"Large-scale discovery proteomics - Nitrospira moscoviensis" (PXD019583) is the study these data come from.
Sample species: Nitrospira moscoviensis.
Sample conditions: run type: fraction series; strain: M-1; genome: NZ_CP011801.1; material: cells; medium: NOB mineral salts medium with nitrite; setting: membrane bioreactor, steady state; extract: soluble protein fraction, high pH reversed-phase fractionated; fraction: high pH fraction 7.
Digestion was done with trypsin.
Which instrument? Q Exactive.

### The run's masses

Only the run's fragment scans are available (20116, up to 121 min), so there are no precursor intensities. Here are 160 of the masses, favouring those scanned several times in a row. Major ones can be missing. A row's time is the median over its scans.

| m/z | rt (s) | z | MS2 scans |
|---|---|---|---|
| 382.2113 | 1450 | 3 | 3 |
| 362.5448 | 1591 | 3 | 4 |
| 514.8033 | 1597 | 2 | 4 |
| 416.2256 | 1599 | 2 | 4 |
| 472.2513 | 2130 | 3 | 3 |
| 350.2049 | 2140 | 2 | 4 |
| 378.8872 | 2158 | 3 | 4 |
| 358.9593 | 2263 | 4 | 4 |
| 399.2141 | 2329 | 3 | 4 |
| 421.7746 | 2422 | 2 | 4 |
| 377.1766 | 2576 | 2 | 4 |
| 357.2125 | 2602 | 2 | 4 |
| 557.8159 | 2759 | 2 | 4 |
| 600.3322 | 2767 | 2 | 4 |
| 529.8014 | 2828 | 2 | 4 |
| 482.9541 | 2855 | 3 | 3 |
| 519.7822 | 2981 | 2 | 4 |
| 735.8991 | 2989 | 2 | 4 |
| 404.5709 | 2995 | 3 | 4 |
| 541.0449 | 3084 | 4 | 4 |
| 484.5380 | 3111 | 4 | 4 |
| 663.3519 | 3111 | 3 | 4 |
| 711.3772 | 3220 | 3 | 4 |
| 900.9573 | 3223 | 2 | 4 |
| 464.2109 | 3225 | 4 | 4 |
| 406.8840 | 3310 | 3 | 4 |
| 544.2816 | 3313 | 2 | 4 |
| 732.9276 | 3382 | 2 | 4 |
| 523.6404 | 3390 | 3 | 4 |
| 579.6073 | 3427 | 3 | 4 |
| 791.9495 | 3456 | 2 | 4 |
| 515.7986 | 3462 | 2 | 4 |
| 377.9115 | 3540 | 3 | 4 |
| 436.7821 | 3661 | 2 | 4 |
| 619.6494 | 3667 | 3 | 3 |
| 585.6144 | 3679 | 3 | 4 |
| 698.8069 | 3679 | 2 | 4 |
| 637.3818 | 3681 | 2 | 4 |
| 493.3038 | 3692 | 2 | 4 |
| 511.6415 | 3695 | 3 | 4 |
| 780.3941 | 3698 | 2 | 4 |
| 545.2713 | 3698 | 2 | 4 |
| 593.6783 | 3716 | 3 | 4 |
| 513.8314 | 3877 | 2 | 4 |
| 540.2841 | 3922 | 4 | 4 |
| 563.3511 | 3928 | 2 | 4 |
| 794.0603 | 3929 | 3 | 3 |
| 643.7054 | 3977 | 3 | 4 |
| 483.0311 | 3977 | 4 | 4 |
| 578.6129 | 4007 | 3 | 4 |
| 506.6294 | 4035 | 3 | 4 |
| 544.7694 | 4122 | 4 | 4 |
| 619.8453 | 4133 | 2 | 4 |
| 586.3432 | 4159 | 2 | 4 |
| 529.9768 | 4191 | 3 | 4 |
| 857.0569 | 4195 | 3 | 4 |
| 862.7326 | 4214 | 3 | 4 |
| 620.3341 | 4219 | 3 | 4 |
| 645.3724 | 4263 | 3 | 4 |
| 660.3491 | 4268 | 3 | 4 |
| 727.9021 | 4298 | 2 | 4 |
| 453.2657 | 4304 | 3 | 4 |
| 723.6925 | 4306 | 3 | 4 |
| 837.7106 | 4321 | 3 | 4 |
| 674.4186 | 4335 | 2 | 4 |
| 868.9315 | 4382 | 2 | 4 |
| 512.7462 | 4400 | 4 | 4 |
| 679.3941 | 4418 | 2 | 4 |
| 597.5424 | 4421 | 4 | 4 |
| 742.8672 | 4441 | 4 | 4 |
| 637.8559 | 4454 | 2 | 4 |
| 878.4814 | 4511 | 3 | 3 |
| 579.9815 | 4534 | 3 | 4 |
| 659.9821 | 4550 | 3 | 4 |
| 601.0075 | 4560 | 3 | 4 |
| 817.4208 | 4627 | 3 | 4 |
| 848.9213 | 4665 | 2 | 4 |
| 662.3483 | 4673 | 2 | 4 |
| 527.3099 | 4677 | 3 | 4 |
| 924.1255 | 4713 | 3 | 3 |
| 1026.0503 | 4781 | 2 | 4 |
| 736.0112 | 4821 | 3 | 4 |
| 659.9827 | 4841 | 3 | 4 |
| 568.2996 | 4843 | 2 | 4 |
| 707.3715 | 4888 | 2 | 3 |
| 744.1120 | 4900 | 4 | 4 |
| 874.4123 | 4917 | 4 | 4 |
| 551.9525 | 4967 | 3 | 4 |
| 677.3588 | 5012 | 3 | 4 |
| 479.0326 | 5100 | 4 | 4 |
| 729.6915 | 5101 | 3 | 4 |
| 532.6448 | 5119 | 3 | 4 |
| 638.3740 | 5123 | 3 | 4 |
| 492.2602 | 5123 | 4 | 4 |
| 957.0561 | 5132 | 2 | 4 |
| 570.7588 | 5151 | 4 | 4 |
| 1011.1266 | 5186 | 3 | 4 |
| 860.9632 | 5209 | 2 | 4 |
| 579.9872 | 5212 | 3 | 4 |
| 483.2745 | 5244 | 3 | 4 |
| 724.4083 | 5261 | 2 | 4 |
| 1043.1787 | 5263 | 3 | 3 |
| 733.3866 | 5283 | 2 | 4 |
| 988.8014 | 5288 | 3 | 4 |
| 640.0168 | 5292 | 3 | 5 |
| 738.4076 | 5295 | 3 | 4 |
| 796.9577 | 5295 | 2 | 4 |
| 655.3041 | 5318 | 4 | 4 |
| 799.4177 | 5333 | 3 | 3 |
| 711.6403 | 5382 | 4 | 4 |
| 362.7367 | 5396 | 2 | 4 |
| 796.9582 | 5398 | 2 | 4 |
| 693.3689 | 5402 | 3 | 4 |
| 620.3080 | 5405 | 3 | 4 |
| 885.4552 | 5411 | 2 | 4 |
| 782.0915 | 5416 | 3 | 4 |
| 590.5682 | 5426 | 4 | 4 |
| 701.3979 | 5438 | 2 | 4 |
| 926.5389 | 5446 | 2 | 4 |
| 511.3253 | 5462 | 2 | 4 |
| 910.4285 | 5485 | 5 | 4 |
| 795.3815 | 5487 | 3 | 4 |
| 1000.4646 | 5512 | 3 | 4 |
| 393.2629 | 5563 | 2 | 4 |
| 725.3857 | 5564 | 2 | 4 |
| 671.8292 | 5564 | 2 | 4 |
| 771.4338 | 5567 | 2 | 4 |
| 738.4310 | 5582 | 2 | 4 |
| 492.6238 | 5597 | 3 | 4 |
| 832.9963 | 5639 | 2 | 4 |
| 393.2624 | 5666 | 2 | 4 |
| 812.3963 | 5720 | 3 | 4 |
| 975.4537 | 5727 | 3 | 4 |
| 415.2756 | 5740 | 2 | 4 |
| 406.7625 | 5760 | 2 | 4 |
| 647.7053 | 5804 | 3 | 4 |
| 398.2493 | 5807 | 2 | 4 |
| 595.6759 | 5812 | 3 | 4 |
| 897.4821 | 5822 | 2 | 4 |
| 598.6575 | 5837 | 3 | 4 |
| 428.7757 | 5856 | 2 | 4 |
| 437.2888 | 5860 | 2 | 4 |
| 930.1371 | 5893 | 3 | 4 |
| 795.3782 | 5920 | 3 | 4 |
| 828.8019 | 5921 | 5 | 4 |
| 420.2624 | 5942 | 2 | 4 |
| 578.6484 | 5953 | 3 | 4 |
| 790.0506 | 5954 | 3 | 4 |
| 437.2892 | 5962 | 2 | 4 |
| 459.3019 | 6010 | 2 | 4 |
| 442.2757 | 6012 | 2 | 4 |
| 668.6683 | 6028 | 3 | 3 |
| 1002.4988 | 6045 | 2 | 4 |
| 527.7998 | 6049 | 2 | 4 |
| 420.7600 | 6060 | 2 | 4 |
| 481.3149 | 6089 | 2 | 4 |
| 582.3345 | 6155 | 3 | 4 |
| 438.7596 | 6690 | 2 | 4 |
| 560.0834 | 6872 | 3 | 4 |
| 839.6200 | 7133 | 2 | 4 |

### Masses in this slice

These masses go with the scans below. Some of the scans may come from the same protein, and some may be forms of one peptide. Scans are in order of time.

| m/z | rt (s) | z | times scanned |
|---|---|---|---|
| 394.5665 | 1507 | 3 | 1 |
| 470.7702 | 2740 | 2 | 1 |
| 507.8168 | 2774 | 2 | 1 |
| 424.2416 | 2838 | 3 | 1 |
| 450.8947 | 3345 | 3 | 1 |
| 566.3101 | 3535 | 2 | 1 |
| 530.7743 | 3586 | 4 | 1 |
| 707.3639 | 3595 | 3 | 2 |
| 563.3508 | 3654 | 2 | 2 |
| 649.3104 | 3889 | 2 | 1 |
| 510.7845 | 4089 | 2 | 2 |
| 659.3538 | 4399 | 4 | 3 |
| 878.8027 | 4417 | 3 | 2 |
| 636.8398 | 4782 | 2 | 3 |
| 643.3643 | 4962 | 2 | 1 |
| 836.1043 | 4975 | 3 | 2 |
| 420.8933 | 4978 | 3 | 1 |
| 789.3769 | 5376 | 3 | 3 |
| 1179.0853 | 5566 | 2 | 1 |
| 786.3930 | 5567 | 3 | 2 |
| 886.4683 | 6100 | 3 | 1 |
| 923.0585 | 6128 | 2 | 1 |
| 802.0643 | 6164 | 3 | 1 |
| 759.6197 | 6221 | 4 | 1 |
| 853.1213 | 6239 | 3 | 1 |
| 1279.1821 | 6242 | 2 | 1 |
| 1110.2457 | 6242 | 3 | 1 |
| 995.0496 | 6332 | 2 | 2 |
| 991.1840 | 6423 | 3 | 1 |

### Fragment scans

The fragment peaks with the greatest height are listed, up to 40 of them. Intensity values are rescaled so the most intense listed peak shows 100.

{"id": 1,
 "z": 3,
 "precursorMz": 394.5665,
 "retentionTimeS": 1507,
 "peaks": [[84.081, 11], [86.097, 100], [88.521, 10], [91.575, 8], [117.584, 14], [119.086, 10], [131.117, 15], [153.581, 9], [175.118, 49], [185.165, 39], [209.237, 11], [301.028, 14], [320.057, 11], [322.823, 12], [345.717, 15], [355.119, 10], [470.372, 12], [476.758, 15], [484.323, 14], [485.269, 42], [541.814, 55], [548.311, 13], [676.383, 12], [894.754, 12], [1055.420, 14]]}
Shortlist: {"VLQYLRPHR": "high"}
Peak identities: 86.097 imm(L/I), 175.118 y1, 185.165 a2, 476.758 y7-NH3++, 485.269 y7++, 541.814 y8++, 548.311 y4-NH3

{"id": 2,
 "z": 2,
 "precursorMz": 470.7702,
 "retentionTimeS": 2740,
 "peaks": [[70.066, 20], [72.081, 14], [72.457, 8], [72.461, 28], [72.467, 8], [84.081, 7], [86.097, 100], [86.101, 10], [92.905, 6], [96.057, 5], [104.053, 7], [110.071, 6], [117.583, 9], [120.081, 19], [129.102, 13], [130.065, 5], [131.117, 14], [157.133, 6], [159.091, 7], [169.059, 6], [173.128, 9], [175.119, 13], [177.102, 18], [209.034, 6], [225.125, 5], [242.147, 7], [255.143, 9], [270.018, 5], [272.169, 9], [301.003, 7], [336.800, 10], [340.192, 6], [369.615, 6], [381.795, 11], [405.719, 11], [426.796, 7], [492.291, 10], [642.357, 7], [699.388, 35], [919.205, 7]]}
Shortlist: {"IQGAWLPR": "high"}
Peak identities: 70.066 imm(P), 86.097 imm(L/I), 159.091 imm(W), 175.119 y1, 225.125 b2-NH3, 242.147 b2, 255.143 y2-NH3, 272.169 y2, 405.719 y7-NH3++, 699.388 y6

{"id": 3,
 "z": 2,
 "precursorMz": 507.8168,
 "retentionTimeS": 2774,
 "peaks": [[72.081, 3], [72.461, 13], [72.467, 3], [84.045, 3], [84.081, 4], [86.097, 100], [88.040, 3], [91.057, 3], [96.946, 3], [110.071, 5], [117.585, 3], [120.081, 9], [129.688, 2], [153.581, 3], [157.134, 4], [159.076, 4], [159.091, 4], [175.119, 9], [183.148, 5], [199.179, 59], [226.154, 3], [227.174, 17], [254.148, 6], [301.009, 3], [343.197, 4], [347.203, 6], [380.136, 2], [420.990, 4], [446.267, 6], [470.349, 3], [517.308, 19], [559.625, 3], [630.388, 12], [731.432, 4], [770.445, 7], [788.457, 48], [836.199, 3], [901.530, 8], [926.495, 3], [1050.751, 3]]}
Shortlist: {"LLGTLAVATR": "very high"}
Peak identities: 72.081 imm(V), 86.097 imm(L/I), 159.076 int(GT), 175.119 y1, 199.179 a2, 227.174 b2, 343.197 int(GTLA), 347.203 y3, 446.267 y4, 517.308 y5, 630.388 y6, 731.432 y7, 770.445 y8-H2O, 788.457 y8, 901.530 y9

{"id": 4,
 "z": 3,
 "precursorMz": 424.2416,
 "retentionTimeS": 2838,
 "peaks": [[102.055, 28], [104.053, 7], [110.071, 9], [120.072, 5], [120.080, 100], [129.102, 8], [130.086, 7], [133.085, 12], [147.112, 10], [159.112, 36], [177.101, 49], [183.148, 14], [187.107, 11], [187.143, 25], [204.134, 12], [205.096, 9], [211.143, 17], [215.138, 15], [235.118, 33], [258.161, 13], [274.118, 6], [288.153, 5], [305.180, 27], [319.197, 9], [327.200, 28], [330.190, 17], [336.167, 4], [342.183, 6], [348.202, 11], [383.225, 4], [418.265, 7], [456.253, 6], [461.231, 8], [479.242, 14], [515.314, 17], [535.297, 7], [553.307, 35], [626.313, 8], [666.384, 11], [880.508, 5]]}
Shortlist: {"GFSVTIIPHTAK": "very high"}
Peak identities: 110.071 imm(H), 120.080 imm(F), 129.102 y1-H2O, 130.086 y1-NH3, 147.112 y1, 159.112 int(SV-CO), 177.101 a2, 183.148 int(IP-CO), 187.107 int(SV), 187.143 int(TI-CO), 205.096 b2, 211.143 int(IP), 215.138 int(TI), 274.118 b3-H2O, 288.153 int(SVT), 319.197 y3, 327.200 y9+++, 336.167 int(PHT), 456.253 y4, 535.297 y5-H2O, 553.307 y5, 666.384 y6, 880.508 y8
Further peaks fit a co-eluting peptide: HPIMFEPLTGK, charge 3, m/z 423.89; its peaks: 204.134 y2, 235.118 b2, 305.180 y3, 348.202 b3, 418.265 y4, 479.242 b4, 515.314 y5, 626.313 b5

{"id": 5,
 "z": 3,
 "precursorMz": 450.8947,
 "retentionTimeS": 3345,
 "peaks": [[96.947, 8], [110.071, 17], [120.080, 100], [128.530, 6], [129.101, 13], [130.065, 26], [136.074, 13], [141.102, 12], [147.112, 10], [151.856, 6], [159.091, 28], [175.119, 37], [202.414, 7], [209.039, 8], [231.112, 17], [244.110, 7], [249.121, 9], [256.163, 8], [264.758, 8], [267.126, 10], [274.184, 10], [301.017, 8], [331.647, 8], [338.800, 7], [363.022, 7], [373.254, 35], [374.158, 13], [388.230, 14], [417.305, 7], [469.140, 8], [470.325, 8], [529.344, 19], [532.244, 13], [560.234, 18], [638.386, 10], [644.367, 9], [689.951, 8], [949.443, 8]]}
Shortlist: {"RC(cam)GWFDGVVVR": "very high"}
Peak identities: 120.080 imm(F), 159.091 imm(W), 175.119 y1, 256.163 int(GVV), 274.184 y2, 373.254 y3, 374.158 b3, 529.344 y5, 532.244 a4, 560.234 b4, 644.367 y6

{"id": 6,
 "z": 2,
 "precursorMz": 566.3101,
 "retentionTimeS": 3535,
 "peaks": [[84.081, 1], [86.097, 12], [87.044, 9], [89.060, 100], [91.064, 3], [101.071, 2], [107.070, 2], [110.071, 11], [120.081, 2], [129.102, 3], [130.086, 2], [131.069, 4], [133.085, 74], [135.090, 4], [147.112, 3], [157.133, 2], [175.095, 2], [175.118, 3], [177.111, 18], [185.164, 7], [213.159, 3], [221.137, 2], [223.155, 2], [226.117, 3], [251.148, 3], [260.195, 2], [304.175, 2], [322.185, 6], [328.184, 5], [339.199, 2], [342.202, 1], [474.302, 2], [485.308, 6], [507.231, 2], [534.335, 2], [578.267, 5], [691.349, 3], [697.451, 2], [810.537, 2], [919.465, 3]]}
Shortlist: {"VLDLLATAC(cam)R": "high"}
Peak identities: 86.097 imm(L/I), 175.118 y1, 185.164 a2, 213.159 b2, 328.184 b3, 507.231 y4, 578.267 y5, 691.349 y6, 919.465 y8
Further peaks fit a co-eluting peptide: ALHLVLPQLK, charge 2, m/z 566.36; its peaks: 147.112 y1, 260.195 y2, 322.185 b3, 485.308 y4, 534.335 b5, 810.537 y7

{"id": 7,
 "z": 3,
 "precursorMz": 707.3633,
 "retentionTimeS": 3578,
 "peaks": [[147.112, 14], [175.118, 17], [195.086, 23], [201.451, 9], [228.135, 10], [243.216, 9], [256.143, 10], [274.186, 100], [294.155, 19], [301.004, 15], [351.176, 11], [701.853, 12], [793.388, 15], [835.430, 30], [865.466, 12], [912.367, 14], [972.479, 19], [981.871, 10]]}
Shortlist: {"LKGHVVAC(cam)PWHDLAFDVR": "high"}
Peak identities: 175.118 y1, 195.086 int(GH), 274.186 y2, 294.155 int(GHV), 793.388 y13++, 835.430 y7, 865.466 b8, 972.479 y8

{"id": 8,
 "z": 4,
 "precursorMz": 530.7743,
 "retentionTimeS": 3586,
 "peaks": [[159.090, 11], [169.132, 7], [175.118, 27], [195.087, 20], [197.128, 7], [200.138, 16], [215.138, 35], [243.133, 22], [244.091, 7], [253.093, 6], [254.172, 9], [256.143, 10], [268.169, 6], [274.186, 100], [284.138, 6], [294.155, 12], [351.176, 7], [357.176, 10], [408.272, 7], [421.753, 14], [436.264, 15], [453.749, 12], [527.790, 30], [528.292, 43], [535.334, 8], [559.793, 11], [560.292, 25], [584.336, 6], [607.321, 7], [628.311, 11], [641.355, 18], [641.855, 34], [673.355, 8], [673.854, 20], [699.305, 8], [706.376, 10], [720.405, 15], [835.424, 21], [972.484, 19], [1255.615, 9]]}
Same neutral mass as scan 7, in a different charge state and at about the same time. Recurring here: that scan's y1, y2, y7 and y8.
Shortlist: {"LKGHVVAC(cam)PWHDLAFDVR": "very high"}
Peak identities: 159.090 imm(W), 175.118 y1, 268.169 b5++, 274.186 y2, 294.155 int(GHV), 408.272 a4, 436.264 b4, 535.334 b5, 607.321 y5, 628.311 y10++, 720.405 y6, 835.424 y7, 972.484 y8, 1255.615 y10

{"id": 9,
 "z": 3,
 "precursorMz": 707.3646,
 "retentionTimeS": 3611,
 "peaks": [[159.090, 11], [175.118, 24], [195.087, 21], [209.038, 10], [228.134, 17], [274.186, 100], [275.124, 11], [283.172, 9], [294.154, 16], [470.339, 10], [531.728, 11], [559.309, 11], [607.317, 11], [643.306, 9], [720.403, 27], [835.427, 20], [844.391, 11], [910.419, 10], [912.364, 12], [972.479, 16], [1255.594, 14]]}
The same neutral mass as scan 8, in a different charge state and at about the same time. The peaks in common include scan 8's y1, y2, y5, y6, y7 and y8.
Shortlist: {"LKGHVVAC(cam)PWHDLAFDVR": "high"}
Peak identities: 159.090 imm(W), 175.118 y1, 195.087 int(GH), 274.186 y2, 294.154 int(GHV), 607.317 y5, 720.403 y6, 835.427 y7, 972.479 y8

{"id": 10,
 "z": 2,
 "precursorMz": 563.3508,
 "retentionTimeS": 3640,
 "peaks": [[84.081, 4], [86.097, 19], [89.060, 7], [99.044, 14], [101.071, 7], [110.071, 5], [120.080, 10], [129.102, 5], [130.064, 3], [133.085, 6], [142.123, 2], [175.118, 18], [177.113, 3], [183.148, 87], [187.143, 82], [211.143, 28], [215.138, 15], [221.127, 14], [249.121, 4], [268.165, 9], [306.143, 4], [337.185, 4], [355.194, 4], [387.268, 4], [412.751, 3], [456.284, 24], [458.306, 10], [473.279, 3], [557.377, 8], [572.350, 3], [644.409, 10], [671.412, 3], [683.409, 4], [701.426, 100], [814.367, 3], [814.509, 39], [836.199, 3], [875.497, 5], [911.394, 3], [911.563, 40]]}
Shortlist: {"TLPLGSVALVR": "very high"}
Peak identities: 86.097 imm(L/I), 175.118 y1, 183.148 int(LP-CO), 187.143 a2, 211.143 int(LP), 215.138 b2, 268.165 int(PLG), 355.194 int(PLGS), 387.268 y3, 456.284 y9++, 458.306 y4, 557.377 y5, 644.409 y6, 683.409 y7-H2O, 701.426 y7, 814.509 y8, 911.563 y9
Further peaks fit a co-eluting peptide: TFGFVVVAQR, charge 2, m/z 562.31; its peaks: 249.121 b2, 306.143 b3, 473.279 y4, 572.350 y5, 671.412 y6

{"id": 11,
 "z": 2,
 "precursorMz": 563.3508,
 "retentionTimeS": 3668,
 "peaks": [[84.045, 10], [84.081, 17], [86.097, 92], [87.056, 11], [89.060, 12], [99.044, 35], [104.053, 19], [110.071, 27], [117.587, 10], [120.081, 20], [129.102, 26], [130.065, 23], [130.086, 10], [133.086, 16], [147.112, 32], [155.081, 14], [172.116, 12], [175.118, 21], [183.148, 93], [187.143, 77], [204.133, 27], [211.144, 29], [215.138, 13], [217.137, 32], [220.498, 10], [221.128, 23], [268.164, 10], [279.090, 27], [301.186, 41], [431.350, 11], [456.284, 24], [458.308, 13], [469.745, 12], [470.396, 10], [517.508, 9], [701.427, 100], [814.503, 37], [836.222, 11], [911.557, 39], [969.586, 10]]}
Same precursor as scan 10 and at about the same time. The peaks in common include that scan's b2, y1, y4, y7, y8, y9 and y9++.
Shortlist: {"TLPLGSVALVR": "very high"}
Peak identities: 86.097 imm(L/I), 175.118 y1, 187.143 a2, 215.138 b2, 268.164 int(PLG), 456.284 y9++, 458.308 y4, 701.427 y7, 814.503 y8, 911.557 y9

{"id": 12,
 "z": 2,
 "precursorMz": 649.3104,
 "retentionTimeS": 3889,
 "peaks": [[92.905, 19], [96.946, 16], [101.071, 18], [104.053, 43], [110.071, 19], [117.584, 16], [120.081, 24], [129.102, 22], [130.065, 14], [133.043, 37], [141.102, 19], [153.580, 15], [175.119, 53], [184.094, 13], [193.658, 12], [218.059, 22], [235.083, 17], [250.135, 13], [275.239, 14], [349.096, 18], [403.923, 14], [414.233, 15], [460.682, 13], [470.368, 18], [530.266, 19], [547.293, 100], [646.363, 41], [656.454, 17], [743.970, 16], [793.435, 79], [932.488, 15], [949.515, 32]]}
Shortlist: {"MGC(cam)GVFVPFQR": "very high"}
Peak identities: 101.071 imm(Q), 104.053 imm(M), 120.081 imm(F), 133.043 imm(C(cam)), 175.119 y1, 218.059 int(GC(cam)), 349.096 b3, 530.266 y4-NH3, 547.293 y4, 646.363 y5, 793.435 y6, 932.488 y8-NH3, 949.515 y8

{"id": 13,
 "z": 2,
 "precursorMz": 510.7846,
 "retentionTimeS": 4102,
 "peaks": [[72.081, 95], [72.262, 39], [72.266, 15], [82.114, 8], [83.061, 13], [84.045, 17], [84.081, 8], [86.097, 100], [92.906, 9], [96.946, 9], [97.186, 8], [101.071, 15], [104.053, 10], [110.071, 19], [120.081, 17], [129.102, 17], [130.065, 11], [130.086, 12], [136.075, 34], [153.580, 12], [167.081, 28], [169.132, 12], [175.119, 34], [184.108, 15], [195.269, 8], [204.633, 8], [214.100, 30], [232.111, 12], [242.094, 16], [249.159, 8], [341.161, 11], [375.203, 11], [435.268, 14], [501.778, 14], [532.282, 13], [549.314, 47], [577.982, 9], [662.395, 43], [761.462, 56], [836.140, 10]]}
Shortlist: {"QMVLNFLR": "very high"}
Peak identities: 72.081 imm(V), 84.045 imm(Q-NH3), 86.097 imm(L/I), 101.071 a1, 104.053 imm(M), 120.081 imm(F), 175.119 y1, 232.111 a2, 242.094 b2-H2O, 341.161 b3-H2O, 375.203 int(LNF), 435.268 y3, 501.778 p-H2O++, 532.282 y4-NH3, 549.314 y4, 662.395 y5, 761.462 y6

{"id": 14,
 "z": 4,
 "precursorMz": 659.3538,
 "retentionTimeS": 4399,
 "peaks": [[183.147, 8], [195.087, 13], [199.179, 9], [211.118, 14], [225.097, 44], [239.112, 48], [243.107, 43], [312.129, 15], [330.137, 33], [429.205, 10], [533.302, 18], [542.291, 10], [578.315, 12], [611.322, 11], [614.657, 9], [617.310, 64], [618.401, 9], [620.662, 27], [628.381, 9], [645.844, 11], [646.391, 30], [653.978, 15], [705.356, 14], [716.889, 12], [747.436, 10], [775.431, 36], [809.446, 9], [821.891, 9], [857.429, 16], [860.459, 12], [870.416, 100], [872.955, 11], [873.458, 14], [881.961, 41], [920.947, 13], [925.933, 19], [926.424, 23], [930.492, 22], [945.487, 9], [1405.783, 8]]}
Shortlist: {"KFAVSLEPPGGRPQPTGPLYLVSHS": "high"}
Peak identities: 225.097 y2-H2O, 243.107 y2, 312.129 y3-H2O, 330.137 y3, 429.205 y4, 533.302 b5, 542.291 y5, 620.662 y18+++, 628.381 b6-H2O, 646.391 b6, 705.356 y6, 747.436 a7, 775.431 b7, 860.459 b17++, 872.955 y17-H2O++, 873.458 y17-NH3++, 881.961 y17++, 930.492 y18++

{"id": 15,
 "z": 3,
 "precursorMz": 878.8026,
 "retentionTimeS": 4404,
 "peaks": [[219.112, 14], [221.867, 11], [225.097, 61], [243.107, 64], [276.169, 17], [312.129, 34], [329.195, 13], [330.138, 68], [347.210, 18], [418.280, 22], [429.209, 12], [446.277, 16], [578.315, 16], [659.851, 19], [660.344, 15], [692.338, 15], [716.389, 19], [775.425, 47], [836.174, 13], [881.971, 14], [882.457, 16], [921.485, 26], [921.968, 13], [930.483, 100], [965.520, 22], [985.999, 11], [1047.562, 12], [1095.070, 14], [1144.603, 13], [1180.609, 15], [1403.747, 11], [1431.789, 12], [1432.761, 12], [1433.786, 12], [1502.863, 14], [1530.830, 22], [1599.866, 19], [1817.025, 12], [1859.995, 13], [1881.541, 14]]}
Same neutral mass as scan 14, in a different charge state and at about the same time. Recurring here: that scan's b7, y2, y3, y4, y17++ and y18++.
Shortlist: {"KFAVSLEPPGGRPQPTGPLYLVSHS": "high"}
Peak identities: 219.112 int(FA), 225.097 y2-H2O, 243.107 y2, 276.169 b2, 312.129 y3-H2O, 329.195 b3-H2O, 330.138 y3, 347.210 b3, 418.280 a4, 429.209 y4, 446.277 b4, 775.425 b7, 881.971 y17++, 921.485 y18-H2O++, 921.968 y18-NH3++, 930.483 y18++, 965.520 b19++, 985.999 y19-H2O++, 1095.070 y21++, 1144.603 y22++, 1859.995 y18

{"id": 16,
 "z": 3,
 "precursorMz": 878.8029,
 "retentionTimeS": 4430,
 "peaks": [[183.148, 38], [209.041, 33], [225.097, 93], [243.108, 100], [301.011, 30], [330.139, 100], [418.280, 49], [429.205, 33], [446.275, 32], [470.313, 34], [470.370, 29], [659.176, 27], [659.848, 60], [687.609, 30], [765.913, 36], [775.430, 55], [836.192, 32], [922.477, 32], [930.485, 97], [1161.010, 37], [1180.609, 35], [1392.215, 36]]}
Same neutral mass as scan 14, at another charge. Recurring here: that scan's b7, y2, y3, y4 and y18++.
Shortlist: {"KFAVSLEPPGGRPQPTGPLYLVSHS": "low"}
Peak identities: 225.097 y2-H2O, 243.108 y2, 330.139 y3, 418.280 a4, 429.205 y4, 446.275 b4, 775.430 b7, 930.485 y18++

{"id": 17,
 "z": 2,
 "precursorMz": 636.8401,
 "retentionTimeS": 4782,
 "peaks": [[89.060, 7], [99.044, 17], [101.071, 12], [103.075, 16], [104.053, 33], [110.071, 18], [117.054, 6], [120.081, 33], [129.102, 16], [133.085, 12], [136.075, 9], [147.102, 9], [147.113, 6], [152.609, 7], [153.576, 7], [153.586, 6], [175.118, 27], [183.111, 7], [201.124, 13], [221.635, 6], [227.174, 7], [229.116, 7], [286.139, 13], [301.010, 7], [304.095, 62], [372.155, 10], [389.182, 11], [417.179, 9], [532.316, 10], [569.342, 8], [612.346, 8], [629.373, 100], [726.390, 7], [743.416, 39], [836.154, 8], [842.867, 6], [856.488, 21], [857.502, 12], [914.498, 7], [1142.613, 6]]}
Shortlist: {"MGDLLNPPLFR": "very high"}
Peak identities: 104.053 imm(M), 120.081 imm(F), 175.118 y1, 201.124 int(DL-CO), 227.174 int(LL), 229.116 int(DL), 286.139 int(GDL), 304.095 b3, 389.182 a4, 417.179 b4, 532.316 y4, 612.346 y5-NH3, 629.373 y5, 726.390 y6-NH3, 743.416 y6, 856.488 y7

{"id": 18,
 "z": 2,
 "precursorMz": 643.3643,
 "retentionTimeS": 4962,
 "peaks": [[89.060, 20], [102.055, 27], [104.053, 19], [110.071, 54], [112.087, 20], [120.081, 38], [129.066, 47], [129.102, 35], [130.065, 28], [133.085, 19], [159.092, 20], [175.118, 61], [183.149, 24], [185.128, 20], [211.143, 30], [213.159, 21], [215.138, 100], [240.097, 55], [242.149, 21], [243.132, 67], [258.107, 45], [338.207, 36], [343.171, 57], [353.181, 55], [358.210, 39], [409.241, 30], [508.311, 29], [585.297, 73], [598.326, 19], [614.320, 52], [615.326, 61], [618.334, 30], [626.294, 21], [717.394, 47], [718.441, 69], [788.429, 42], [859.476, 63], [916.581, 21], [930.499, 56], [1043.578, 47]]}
Shortlist: {"EILAAAVAVWSR": "very high"}
Peak identities: 102.055 a1, 112.087 imm(R-NH3), 159.092 imm(W), 175.118 y1, 215.138 a2, 242.149 int(AAV), 243.132 b2, 338.207 b3-H2O, 409.241 b4-H2O, 618.334 y5, 717.394 y6, 788.429 y7, 859.476 y8, 930.499 y9, 1043.578 y10

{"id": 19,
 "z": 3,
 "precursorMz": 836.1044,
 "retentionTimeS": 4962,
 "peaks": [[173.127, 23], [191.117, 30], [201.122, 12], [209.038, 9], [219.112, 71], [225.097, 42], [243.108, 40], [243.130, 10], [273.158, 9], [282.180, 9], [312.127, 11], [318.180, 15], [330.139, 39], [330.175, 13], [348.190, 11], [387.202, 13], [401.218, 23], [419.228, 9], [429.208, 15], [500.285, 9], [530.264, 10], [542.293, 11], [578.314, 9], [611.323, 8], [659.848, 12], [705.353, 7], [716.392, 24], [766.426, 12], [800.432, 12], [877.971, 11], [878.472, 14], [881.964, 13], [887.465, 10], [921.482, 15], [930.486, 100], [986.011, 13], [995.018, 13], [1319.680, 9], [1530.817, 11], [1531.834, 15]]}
Compared with scan 15, the neutral mass is about 128.09 Da lighter. The peaks in common include that scan's y2, y3, y4, y17++ and y18++. Shifted by that mass: that scan's b3 to 219.112 (b2 here), b4 to 318.180 (b3 here).
Shortlist: {"FAVSLEPPGGRPQPTGPLYLVSHS": "high"}
Peak identities: 173.127 int(SL-CO), 191.117 a2, 201.122 int(SL), 219.112 b2, 225.097 y2-H2O, 243.108 y2, 312.127 y3-H2O, 318.180 b3, 330.139 y3, 387.202 b4-H2O, 429.208 y4, 500.285 b5-H2O, 542.293 y5, 659.848 b13-H2O++, 705.353 y6, 800.432 y7-H2O, 881.964 y17++, 921.482 y18-H2O++, 930.486 y18++, 986.011 y19-H2O++, 995.018 y19++, 1319.680 b13-NH3

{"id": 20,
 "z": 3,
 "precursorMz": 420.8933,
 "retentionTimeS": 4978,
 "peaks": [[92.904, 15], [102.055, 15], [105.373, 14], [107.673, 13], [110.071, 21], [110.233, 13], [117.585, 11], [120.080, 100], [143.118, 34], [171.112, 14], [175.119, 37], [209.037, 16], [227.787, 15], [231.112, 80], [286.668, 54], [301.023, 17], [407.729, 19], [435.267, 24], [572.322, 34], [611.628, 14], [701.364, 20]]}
Shortlist: {"EFGLLEHFLR": "very high"}
Peak identities: 102.055 a1, 110.071 imm(H), 120.080 imm(F), 143.118 int(GL-CO), 171.112 int(GL), 175.119 y1, 286.668 y4++, 407.729 y6++, 435.267 y3, 572.322 y4, 701.364 y5

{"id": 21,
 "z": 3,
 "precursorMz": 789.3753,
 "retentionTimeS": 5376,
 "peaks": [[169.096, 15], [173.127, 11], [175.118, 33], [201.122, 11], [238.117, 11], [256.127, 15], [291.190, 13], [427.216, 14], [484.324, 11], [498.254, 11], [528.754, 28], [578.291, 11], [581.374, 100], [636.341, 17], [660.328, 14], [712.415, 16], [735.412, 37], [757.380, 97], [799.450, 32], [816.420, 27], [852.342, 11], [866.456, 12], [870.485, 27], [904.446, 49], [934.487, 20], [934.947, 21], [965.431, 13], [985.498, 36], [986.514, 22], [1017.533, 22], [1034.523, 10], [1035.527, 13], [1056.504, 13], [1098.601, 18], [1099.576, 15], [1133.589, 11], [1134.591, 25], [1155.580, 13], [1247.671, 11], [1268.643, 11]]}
Shortlist: {"APSLEPGEWMNHLFPPETSAR": "high"}
Peak identities: 169.096 b2, 175.118 y1, 238.117 b3-H2O, 256.127 b3, 427.216 int(PSLE), 498.254 b5, 660.328 y6, 757.380 y7, 904.446 y8, 934.947 y16++, 1017.533 y9, 1268.643 y11

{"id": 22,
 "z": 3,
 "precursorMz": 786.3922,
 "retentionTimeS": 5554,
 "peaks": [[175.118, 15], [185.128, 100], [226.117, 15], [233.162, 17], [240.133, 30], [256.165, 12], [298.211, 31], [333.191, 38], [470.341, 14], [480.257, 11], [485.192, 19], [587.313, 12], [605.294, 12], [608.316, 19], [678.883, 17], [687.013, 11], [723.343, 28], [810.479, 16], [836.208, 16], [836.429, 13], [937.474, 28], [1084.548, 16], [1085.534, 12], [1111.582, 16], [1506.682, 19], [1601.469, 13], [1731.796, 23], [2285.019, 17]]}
Shortlist: {"ALLAEKPQSGDYFTLDQFWK": "very high"}
Peak identities: 185.128 b2, 226.117 int(PQ), 298.211 b3, 333.191 y2, 480.257 y3, 608.316 y4, 723.343 y5, 836.429 y6, 937.474 y7, 1084.548 y8, 1506.682 y12, 1731.796 y14

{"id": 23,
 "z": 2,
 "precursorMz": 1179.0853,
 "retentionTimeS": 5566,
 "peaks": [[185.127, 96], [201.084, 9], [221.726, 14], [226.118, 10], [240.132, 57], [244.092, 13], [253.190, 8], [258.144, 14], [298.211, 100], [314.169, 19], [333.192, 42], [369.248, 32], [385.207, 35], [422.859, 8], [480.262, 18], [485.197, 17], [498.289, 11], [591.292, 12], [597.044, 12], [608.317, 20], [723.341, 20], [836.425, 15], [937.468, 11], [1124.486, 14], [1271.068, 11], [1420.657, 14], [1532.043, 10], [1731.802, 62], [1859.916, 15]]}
The same neutral mass as scan 22, in a different charge state and at about the same time. Recurring here: scan 22's b3, y2, y3, y4, y5, y6, y7 and y14.
Shortlist: {"ALLAEKPQSGDYFTLDQFWK": "very high"}
Peak identities: 185.127 b2, 201.084 int(AE), 226.118 int(PQ), 240.132 int(EK-H2O), 244.092 int(DQ), 258.144 int(EK), 298.211 b3, 314.169 int(LAE), 333.192 y2, 369.248 b4, 480.262 y3, 485.197 int(PQSGD), 498.289 b5, 591.292 y4-NH3, 608.317 y4, 723.341 y5, 836.425 y6, 937.468 y7, 1731.802 y14

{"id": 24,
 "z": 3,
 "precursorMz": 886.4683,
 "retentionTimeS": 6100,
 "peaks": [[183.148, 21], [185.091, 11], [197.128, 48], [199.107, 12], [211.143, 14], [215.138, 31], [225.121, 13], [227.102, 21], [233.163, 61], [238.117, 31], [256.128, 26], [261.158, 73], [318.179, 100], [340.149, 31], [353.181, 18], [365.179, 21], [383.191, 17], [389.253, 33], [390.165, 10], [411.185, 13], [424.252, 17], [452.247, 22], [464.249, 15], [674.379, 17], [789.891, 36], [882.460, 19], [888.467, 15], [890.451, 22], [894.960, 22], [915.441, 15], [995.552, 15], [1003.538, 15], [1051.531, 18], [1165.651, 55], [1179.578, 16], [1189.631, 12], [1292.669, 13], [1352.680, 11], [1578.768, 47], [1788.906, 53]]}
Shortlist: unknown

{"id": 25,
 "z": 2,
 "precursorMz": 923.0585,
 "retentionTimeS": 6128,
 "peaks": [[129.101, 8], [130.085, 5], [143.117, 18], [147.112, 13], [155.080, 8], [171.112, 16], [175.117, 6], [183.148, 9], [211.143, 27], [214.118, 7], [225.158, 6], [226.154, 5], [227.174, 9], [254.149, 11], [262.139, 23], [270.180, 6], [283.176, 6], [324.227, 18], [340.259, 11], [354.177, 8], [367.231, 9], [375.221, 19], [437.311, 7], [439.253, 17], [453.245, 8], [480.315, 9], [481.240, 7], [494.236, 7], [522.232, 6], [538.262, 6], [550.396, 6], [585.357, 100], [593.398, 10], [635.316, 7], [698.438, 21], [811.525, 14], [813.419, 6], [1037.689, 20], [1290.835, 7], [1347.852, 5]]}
Shortlist: {"GLVGGNGPGVIILLPLIDK": "very high"}
Peak identities: 129.101 y1-H2O, 130.085 y1-NH3, 143.117 a2, 147.112 y1, 155.080 int(GP), 171.112 b2, 183.148 int(LP-CO), 211.143 int(LP), 214.118 int(VGG), 227.174 int(II), 254.149 int(PGV), 262.139 y2, 270.180 b3, 324.227 int(LLP), 340.259 int(IIL), 367.231 int(PGVI), 375.221 y3, 437.311 int(ILLP), 439.253 int(PLID), 480.315 int(PGVII), 481.240 b6-NH3, 538.262 b7-NH3, 585.357 y5, 593.398 int(PGVIIL), 635.316 b8-NH3, 698.438 y6, 811.525 y7, 1037.689 y9, 1290.835 y12, 1347.852 y13

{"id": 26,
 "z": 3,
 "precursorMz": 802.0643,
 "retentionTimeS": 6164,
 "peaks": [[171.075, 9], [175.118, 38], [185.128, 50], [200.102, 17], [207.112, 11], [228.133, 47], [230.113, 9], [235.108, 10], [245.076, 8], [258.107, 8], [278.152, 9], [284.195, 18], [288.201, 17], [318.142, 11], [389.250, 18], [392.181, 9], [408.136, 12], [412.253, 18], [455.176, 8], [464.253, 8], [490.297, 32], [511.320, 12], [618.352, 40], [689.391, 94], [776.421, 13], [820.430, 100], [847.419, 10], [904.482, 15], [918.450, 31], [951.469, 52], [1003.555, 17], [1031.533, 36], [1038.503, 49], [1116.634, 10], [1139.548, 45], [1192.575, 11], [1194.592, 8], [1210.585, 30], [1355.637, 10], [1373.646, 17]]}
Shortlist: {"AIVQVEDYLYATSMMAQTTLR": "very high"}
Peak identities: 175.118 y1, 185.128 b2, 200.102 int(AQ), 207.112 int(YA-CO), 228.133 int(VQ), 230.113 int(QT), 235.108 int(YA), 245.076 int(ED), 284.195 b3, 288.201 y2, 389.250 y3, 392.181 int(DYL), 408.136 int(EDY), 412.253 b4, 490.297 y4, 511.320 b5, 618.352 y5, 689.391 y6, 820.430 y7, 918.450 b8, 951.469 y8, 1031.533 b9, 1038.503 y9, 1139.548 y10, 1192.575 y11-H2O, 1194.592 b10, 1210.585 y11, 1355.637 y12-H2O, 1373.646 y12

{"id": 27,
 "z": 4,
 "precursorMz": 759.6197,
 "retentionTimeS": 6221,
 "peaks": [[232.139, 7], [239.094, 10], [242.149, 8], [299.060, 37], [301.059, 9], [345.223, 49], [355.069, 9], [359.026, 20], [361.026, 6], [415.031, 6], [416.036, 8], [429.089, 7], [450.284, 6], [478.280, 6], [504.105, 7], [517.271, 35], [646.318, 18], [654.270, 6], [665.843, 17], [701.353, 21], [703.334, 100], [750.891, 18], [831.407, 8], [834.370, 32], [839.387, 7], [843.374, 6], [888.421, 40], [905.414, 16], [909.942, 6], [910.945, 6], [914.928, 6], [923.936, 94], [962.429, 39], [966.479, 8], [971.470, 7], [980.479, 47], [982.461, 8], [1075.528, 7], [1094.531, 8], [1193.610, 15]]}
Shortlist: {"GLLGHSDSDVLVHAVC(cam)DALLGAMGEGDLGR at M+1": "very high"}
Peak identities: 232.139 y2, 242.149 int(LGA), 345.223 y3, 450.284 a5, 478.280 b5, 517.271 y5, 646.318 y6, 665.843 b13++, 701.353 b14++, 703.334 y7, 750.891 b15++, 834.370 y8, 888.421 b17++, 905.414 y9, 914.928 b18-H2O++, 923.936 b18++, 962.429 y10, 971.470 b19-H2O++, 980.479 b19++, 1075.528 y11, 1094.531 b11, 1193.610 b12

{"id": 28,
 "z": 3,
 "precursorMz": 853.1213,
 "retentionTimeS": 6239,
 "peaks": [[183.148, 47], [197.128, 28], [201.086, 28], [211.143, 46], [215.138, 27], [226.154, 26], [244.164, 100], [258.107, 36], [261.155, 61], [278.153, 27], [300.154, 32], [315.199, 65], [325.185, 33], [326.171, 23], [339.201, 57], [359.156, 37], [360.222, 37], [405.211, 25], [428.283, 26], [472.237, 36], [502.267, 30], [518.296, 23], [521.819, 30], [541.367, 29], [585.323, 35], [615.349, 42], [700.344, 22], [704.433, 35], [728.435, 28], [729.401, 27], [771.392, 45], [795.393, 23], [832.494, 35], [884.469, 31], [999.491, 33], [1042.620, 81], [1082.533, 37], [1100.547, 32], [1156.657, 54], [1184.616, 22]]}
Shortlist: {"ITEQIDALDTMAVNPLQYLIAPK": "very high"}
Peak identities: 183.148 int(PL-CO), 197.128 b2-H2O, 211.143 int(PL), 215.138 b2, 226.154 y2-H2O, 244.164 y2, 258.107 int(EQ), 300.154 int(IDA), 315.199 y3, 325.185 int(NPL), 326.171 b3-H2O, 339.201 int(PLQ), 359.156 int(TEQ), 405.211 int(LQY), 428.283 y4, 472.237 b4, 518.296 int(LQYL), 521.819 y9++, 541.367 y5, 585.323 b5, 615.349 int(PLQYL), 700.344 b6, 704.433 y6, 728.435 int(PLQYLI), 729.401 y13++, 771.392 b7, 832.494 y7, 884.469 b8, 999.491 b9, 1042.620 y9, 1082.533 b10-H2O, 1100.547 b10, 1156.657 y10

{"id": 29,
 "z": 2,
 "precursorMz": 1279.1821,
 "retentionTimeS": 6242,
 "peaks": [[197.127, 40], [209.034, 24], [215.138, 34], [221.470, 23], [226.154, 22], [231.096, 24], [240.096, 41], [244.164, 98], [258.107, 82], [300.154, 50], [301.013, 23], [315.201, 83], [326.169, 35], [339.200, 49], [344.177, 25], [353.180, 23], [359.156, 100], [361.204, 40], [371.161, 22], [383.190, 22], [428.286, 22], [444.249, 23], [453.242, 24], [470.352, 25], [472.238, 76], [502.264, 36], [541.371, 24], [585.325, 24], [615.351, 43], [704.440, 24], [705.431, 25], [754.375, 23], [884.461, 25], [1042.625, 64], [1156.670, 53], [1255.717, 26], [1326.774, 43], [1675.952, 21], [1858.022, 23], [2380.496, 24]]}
Same neutral mass as scan 28, in a different charge state and at about the same time. Shared peaks include scan 28's b8, y2, y3, y4, y5, y6, y9 and y10.
Shortlist: {"ITEQIDALDTMAVNPLQYLIAPK": "very high"}
Peak identities: 197.127 b2-H2O, 215.138 b2, 226.154 y2-H2O, 231.096 int(TE), 240.096 int(EQ-H2O), 244.164 y2, 258.107 int(EQ), 300.154 int(IDA), 315.201 y3, 326.169 b3-H2O, 339.200 int(PLQ), 344.177 b3, 359.156 int(TEQ), 428.286 y4, 453.242 int(NPLQ), 472.238 b4, 502.264 int(PLQY), 541.371 y5, 585.325 b5, 615.351 int(PLQYL), 704.440 y6, 884.461 b8, 1042.625 y9, 1156.670 y10, 1255.717 y11, 1326.774 y12, 1858.022 y17

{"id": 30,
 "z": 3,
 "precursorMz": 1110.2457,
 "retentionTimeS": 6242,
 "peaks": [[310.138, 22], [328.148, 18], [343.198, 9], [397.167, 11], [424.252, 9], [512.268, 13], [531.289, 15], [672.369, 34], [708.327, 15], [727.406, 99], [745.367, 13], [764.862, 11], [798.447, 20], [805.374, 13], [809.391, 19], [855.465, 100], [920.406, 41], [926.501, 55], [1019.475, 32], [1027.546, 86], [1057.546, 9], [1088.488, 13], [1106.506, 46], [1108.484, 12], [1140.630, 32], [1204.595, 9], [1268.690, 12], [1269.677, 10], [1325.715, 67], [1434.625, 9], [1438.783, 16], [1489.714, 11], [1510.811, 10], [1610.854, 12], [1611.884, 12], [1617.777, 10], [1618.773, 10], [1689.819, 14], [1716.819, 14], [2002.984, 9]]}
Shortlist: {"AERDFSVDVSPETLAVTALGQLTAGAPVNLER at M+2": "very high"}
Peak identities: 310.138 int(PET-H2O), 328.148 int(PET), 343.198 int(QLT), 424.252 int(PVNL), 512.268 int(PETLA), 531.289 y4, 708.327 b13-H2O++, 727.406 y6, 764.862 b14-H2O++, 798.447 y7, 805.374 b7, 809.391 b15++, 855.465 y8, 920.406 b8, 926.501 y9, 1019.475 b9, 1027.546 y10, 1088.488 b10-H2O, 1106.506 b10, 1140.630 y11, 1268.690 y12, 1325.715 y13, 1438.783 y14, 1617.777 b15, 1618.773 b15 M+1, 1716.819 b16

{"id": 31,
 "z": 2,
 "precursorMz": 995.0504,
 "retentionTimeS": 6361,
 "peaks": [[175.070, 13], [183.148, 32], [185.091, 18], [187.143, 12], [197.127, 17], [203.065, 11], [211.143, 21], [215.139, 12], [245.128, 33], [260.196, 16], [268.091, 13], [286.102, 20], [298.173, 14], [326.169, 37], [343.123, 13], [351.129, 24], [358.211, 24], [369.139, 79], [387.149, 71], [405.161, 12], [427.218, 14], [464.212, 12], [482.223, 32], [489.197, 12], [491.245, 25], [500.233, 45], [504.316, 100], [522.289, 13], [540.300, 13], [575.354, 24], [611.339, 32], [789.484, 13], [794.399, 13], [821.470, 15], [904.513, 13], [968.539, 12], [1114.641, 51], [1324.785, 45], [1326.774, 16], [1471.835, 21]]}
Shortlist: {"N(deam)STTIFPIPIDTLAPFIK": "very high"}
Peak identities: 175.070 a2, 183.148 int(PI-CO), 187.143 int(TI-CO), 197.127 int(TI-H2O), 203.065 b2, 211.143 int(PI), 215.139 int(TI), 245.128 int(FP), 260.196 y2, 286.102 b3-H2O, 326.169 int(PID), 358.211 int(IFP), 387.149 b4-H2O, 405.161 b4, 427.218 int(PIDT), 500.233 b5-H2O, 504.316 y4, 540.300 int(PIDTL), 575.354 y5, 611.339 int(PIDTLA), 789.484 y7, 904.513 y8, 1114.641 y10, 1324.785 y12

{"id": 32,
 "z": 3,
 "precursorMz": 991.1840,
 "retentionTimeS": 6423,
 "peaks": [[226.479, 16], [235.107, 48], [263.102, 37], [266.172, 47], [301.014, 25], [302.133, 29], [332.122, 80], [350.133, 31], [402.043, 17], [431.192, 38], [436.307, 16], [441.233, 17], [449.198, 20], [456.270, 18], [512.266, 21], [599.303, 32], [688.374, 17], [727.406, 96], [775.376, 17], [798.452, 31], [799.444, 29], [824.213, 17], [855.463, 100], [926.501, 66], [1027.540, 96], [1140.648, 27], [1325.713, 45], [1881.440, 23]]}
Shortlist: {"DFSVDVSPETLAVTALGQLTAGAPVNLER at M+1": "high"}
Peak identities: 235.107 a2, 263.102 b2, 302.133 int(SVD), 332.122 b3-H2O, 350.133 b3, 431.192 b4-H2O, 441.233 int(PETL), 449.198 b4, 512.266 int(PETLA), 727.406 y6, 855.463 y8, 926.501 y9, 1027.540 y10, 1325.713 y13

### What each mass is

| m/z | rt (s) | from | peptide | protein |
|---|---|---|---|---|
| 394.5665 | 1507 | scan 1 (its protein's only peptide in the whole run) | VLQYLRPHR | Multidrug resistance ABC transporter ATP-binding and permease (A0A0K2GDZ0) (rests on one peptide) |
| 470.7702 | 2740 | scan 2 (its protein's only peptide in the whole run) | IQGAWLPR | mnmA (rests on one peptide) |
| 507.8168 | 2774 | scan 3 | LLGTLAVATR | histidine kinase (A0A0K2GFN3) |
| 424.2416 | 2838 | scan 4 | GFSVTIIPHTAK | ribE |
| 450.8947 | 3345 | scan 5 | RC(cam)GWFDGVVVR | purA |
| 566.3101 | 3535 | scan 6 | VLDLLATAC(cam)R | histidine kinase (A0A0K2GFN3) |
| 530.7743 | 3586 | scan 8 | LKGHVVAC(cam)PWHDLAFDVR | Putative 2Fe-2S ferredoxin (A0A0K2GJR2) |
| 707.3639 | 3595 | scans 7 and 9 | LKGHVVAC(cam)PWHDLAFDVR | Putative 2Fe-2S ferredoxin (A0A0K2GJR2) |
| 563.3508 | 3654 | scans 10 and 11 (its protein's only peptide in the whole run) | TLPLGSVALVR | rlpA (rests on one peptide) |
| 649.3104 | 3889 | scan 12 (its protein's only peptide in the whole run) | MGC(cam)GVFVPFQR | cas6 (rests on one peptide) |
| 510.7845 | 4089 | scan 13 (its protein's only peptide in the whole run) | QMVLNFLR | cobT (rests on one peptide) |
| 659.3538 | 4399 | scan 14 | KFAVSLEPPGGRPQPTGPLYLVSHS | Regulator of SigK (A0A0K2GD38) |
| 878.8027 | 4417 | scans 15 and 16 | KFAVSLEPPGGRPQPTGPLYLVSHS | Regulator of SigK (A0A0K2GD38) |
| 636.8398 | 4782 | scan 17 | MGDLLNPPLFR | purA |
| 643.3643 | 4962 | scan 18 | EILAAAVAVWSR | Shikimate kinase (A0A0K2GFU0) |
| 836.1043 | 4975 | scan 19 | FAVSLEPPGGRPQPTGPLYLVSHS | Regulator of SigK (A0A0K2GD38) |
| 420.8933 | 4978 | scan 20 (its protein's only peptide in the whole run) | EFGLLEHFLR | phoP (rests on one peptide) |
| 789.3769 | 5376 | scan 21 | APSLEPGEWMNHLFPPETSAR | Regulator of SigK (A0A0K2GD38) |
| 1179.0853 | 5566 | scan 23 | ALLAEKPQSGDYFTLDQFWK | Uncharacterized protein (A0A0K2G7F4) |
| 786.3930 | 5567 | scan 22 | ALLAEKPQSGDYFTLDQFWK | Uncharacterized protein (A0A0K2G7F4) |
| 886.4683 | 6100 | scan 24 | not assigned | - |
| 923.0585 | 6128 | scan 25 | GLVGGNGPGVIILLPLIDK | Protein QmcA (A0A0K2G754) |
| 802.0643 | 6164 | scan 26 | AIVQVEDYLYATSMMAQTTLR | Protein QmcA (A0A0K2G754) |
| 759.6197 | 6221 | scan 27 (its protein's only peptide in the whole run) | GLLGHSDSDVLVHAVC(cam)DALLGAMGEGDLGR at M+1 | ispF (rests on one peptide) |
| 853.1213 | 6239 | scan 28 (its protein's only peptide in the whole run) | ITEQIDALDTMAVNPLQYLIAPK | yrbE (rests on one peptide) |
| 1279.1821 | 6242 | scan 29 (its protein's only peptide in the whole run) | ITEQIDALDTMAVNPLQYLIAPK | yrbE (rests on one peptide) |
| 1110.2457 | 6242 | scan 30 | AERDFSVDVSPETLAVTALGQLTAGAPVNLER at M+2 | ribE |
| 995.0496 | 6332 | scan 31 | N(deam)STTIFPIPIDTLAPFIK | Protein QmcA (A0A0K2G754) |
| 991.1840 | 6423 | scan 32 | DFSVDVSPETLAVTALGQLTAGAPVNLER at M+1 | ribE |

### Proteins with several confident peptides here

- Scans 3 and 6: 2 peptides of histidine kinase (NITMOv2_3271, A0A0K2GFN3). These scans cover residues 397-406 and 856-865 of its 1622 residues.
- Scans 4, 30 and 32: 3 peptides of Riboflavin synthase (ribE, A0A0K2GFF9). These scans cover residues 54-85 and 154-165 of its 217 residues.
- Scans 5 and 17: 2 peptides of Adenylosuccinate synthetase (purA, A0A0K2GHK8). These scans cover residues 148-158 and 306-316 of its 438 residues.
- Scans 14, 15, 19 and 21: 3 peptides of Regulator of SigK (NITMOv2_2458, A0A0K2GD38). These scans cover residues 85-105 and 309-333 of its 333 residues. Scan 16 may belong here too.
- Scans 25, 26 and 31: 3 peptides of Protein QmcA (NITMOv2_0375, A0A0K2G754). These scans cover residues 40-58, 100-120 and 232-249 of its 254 residues.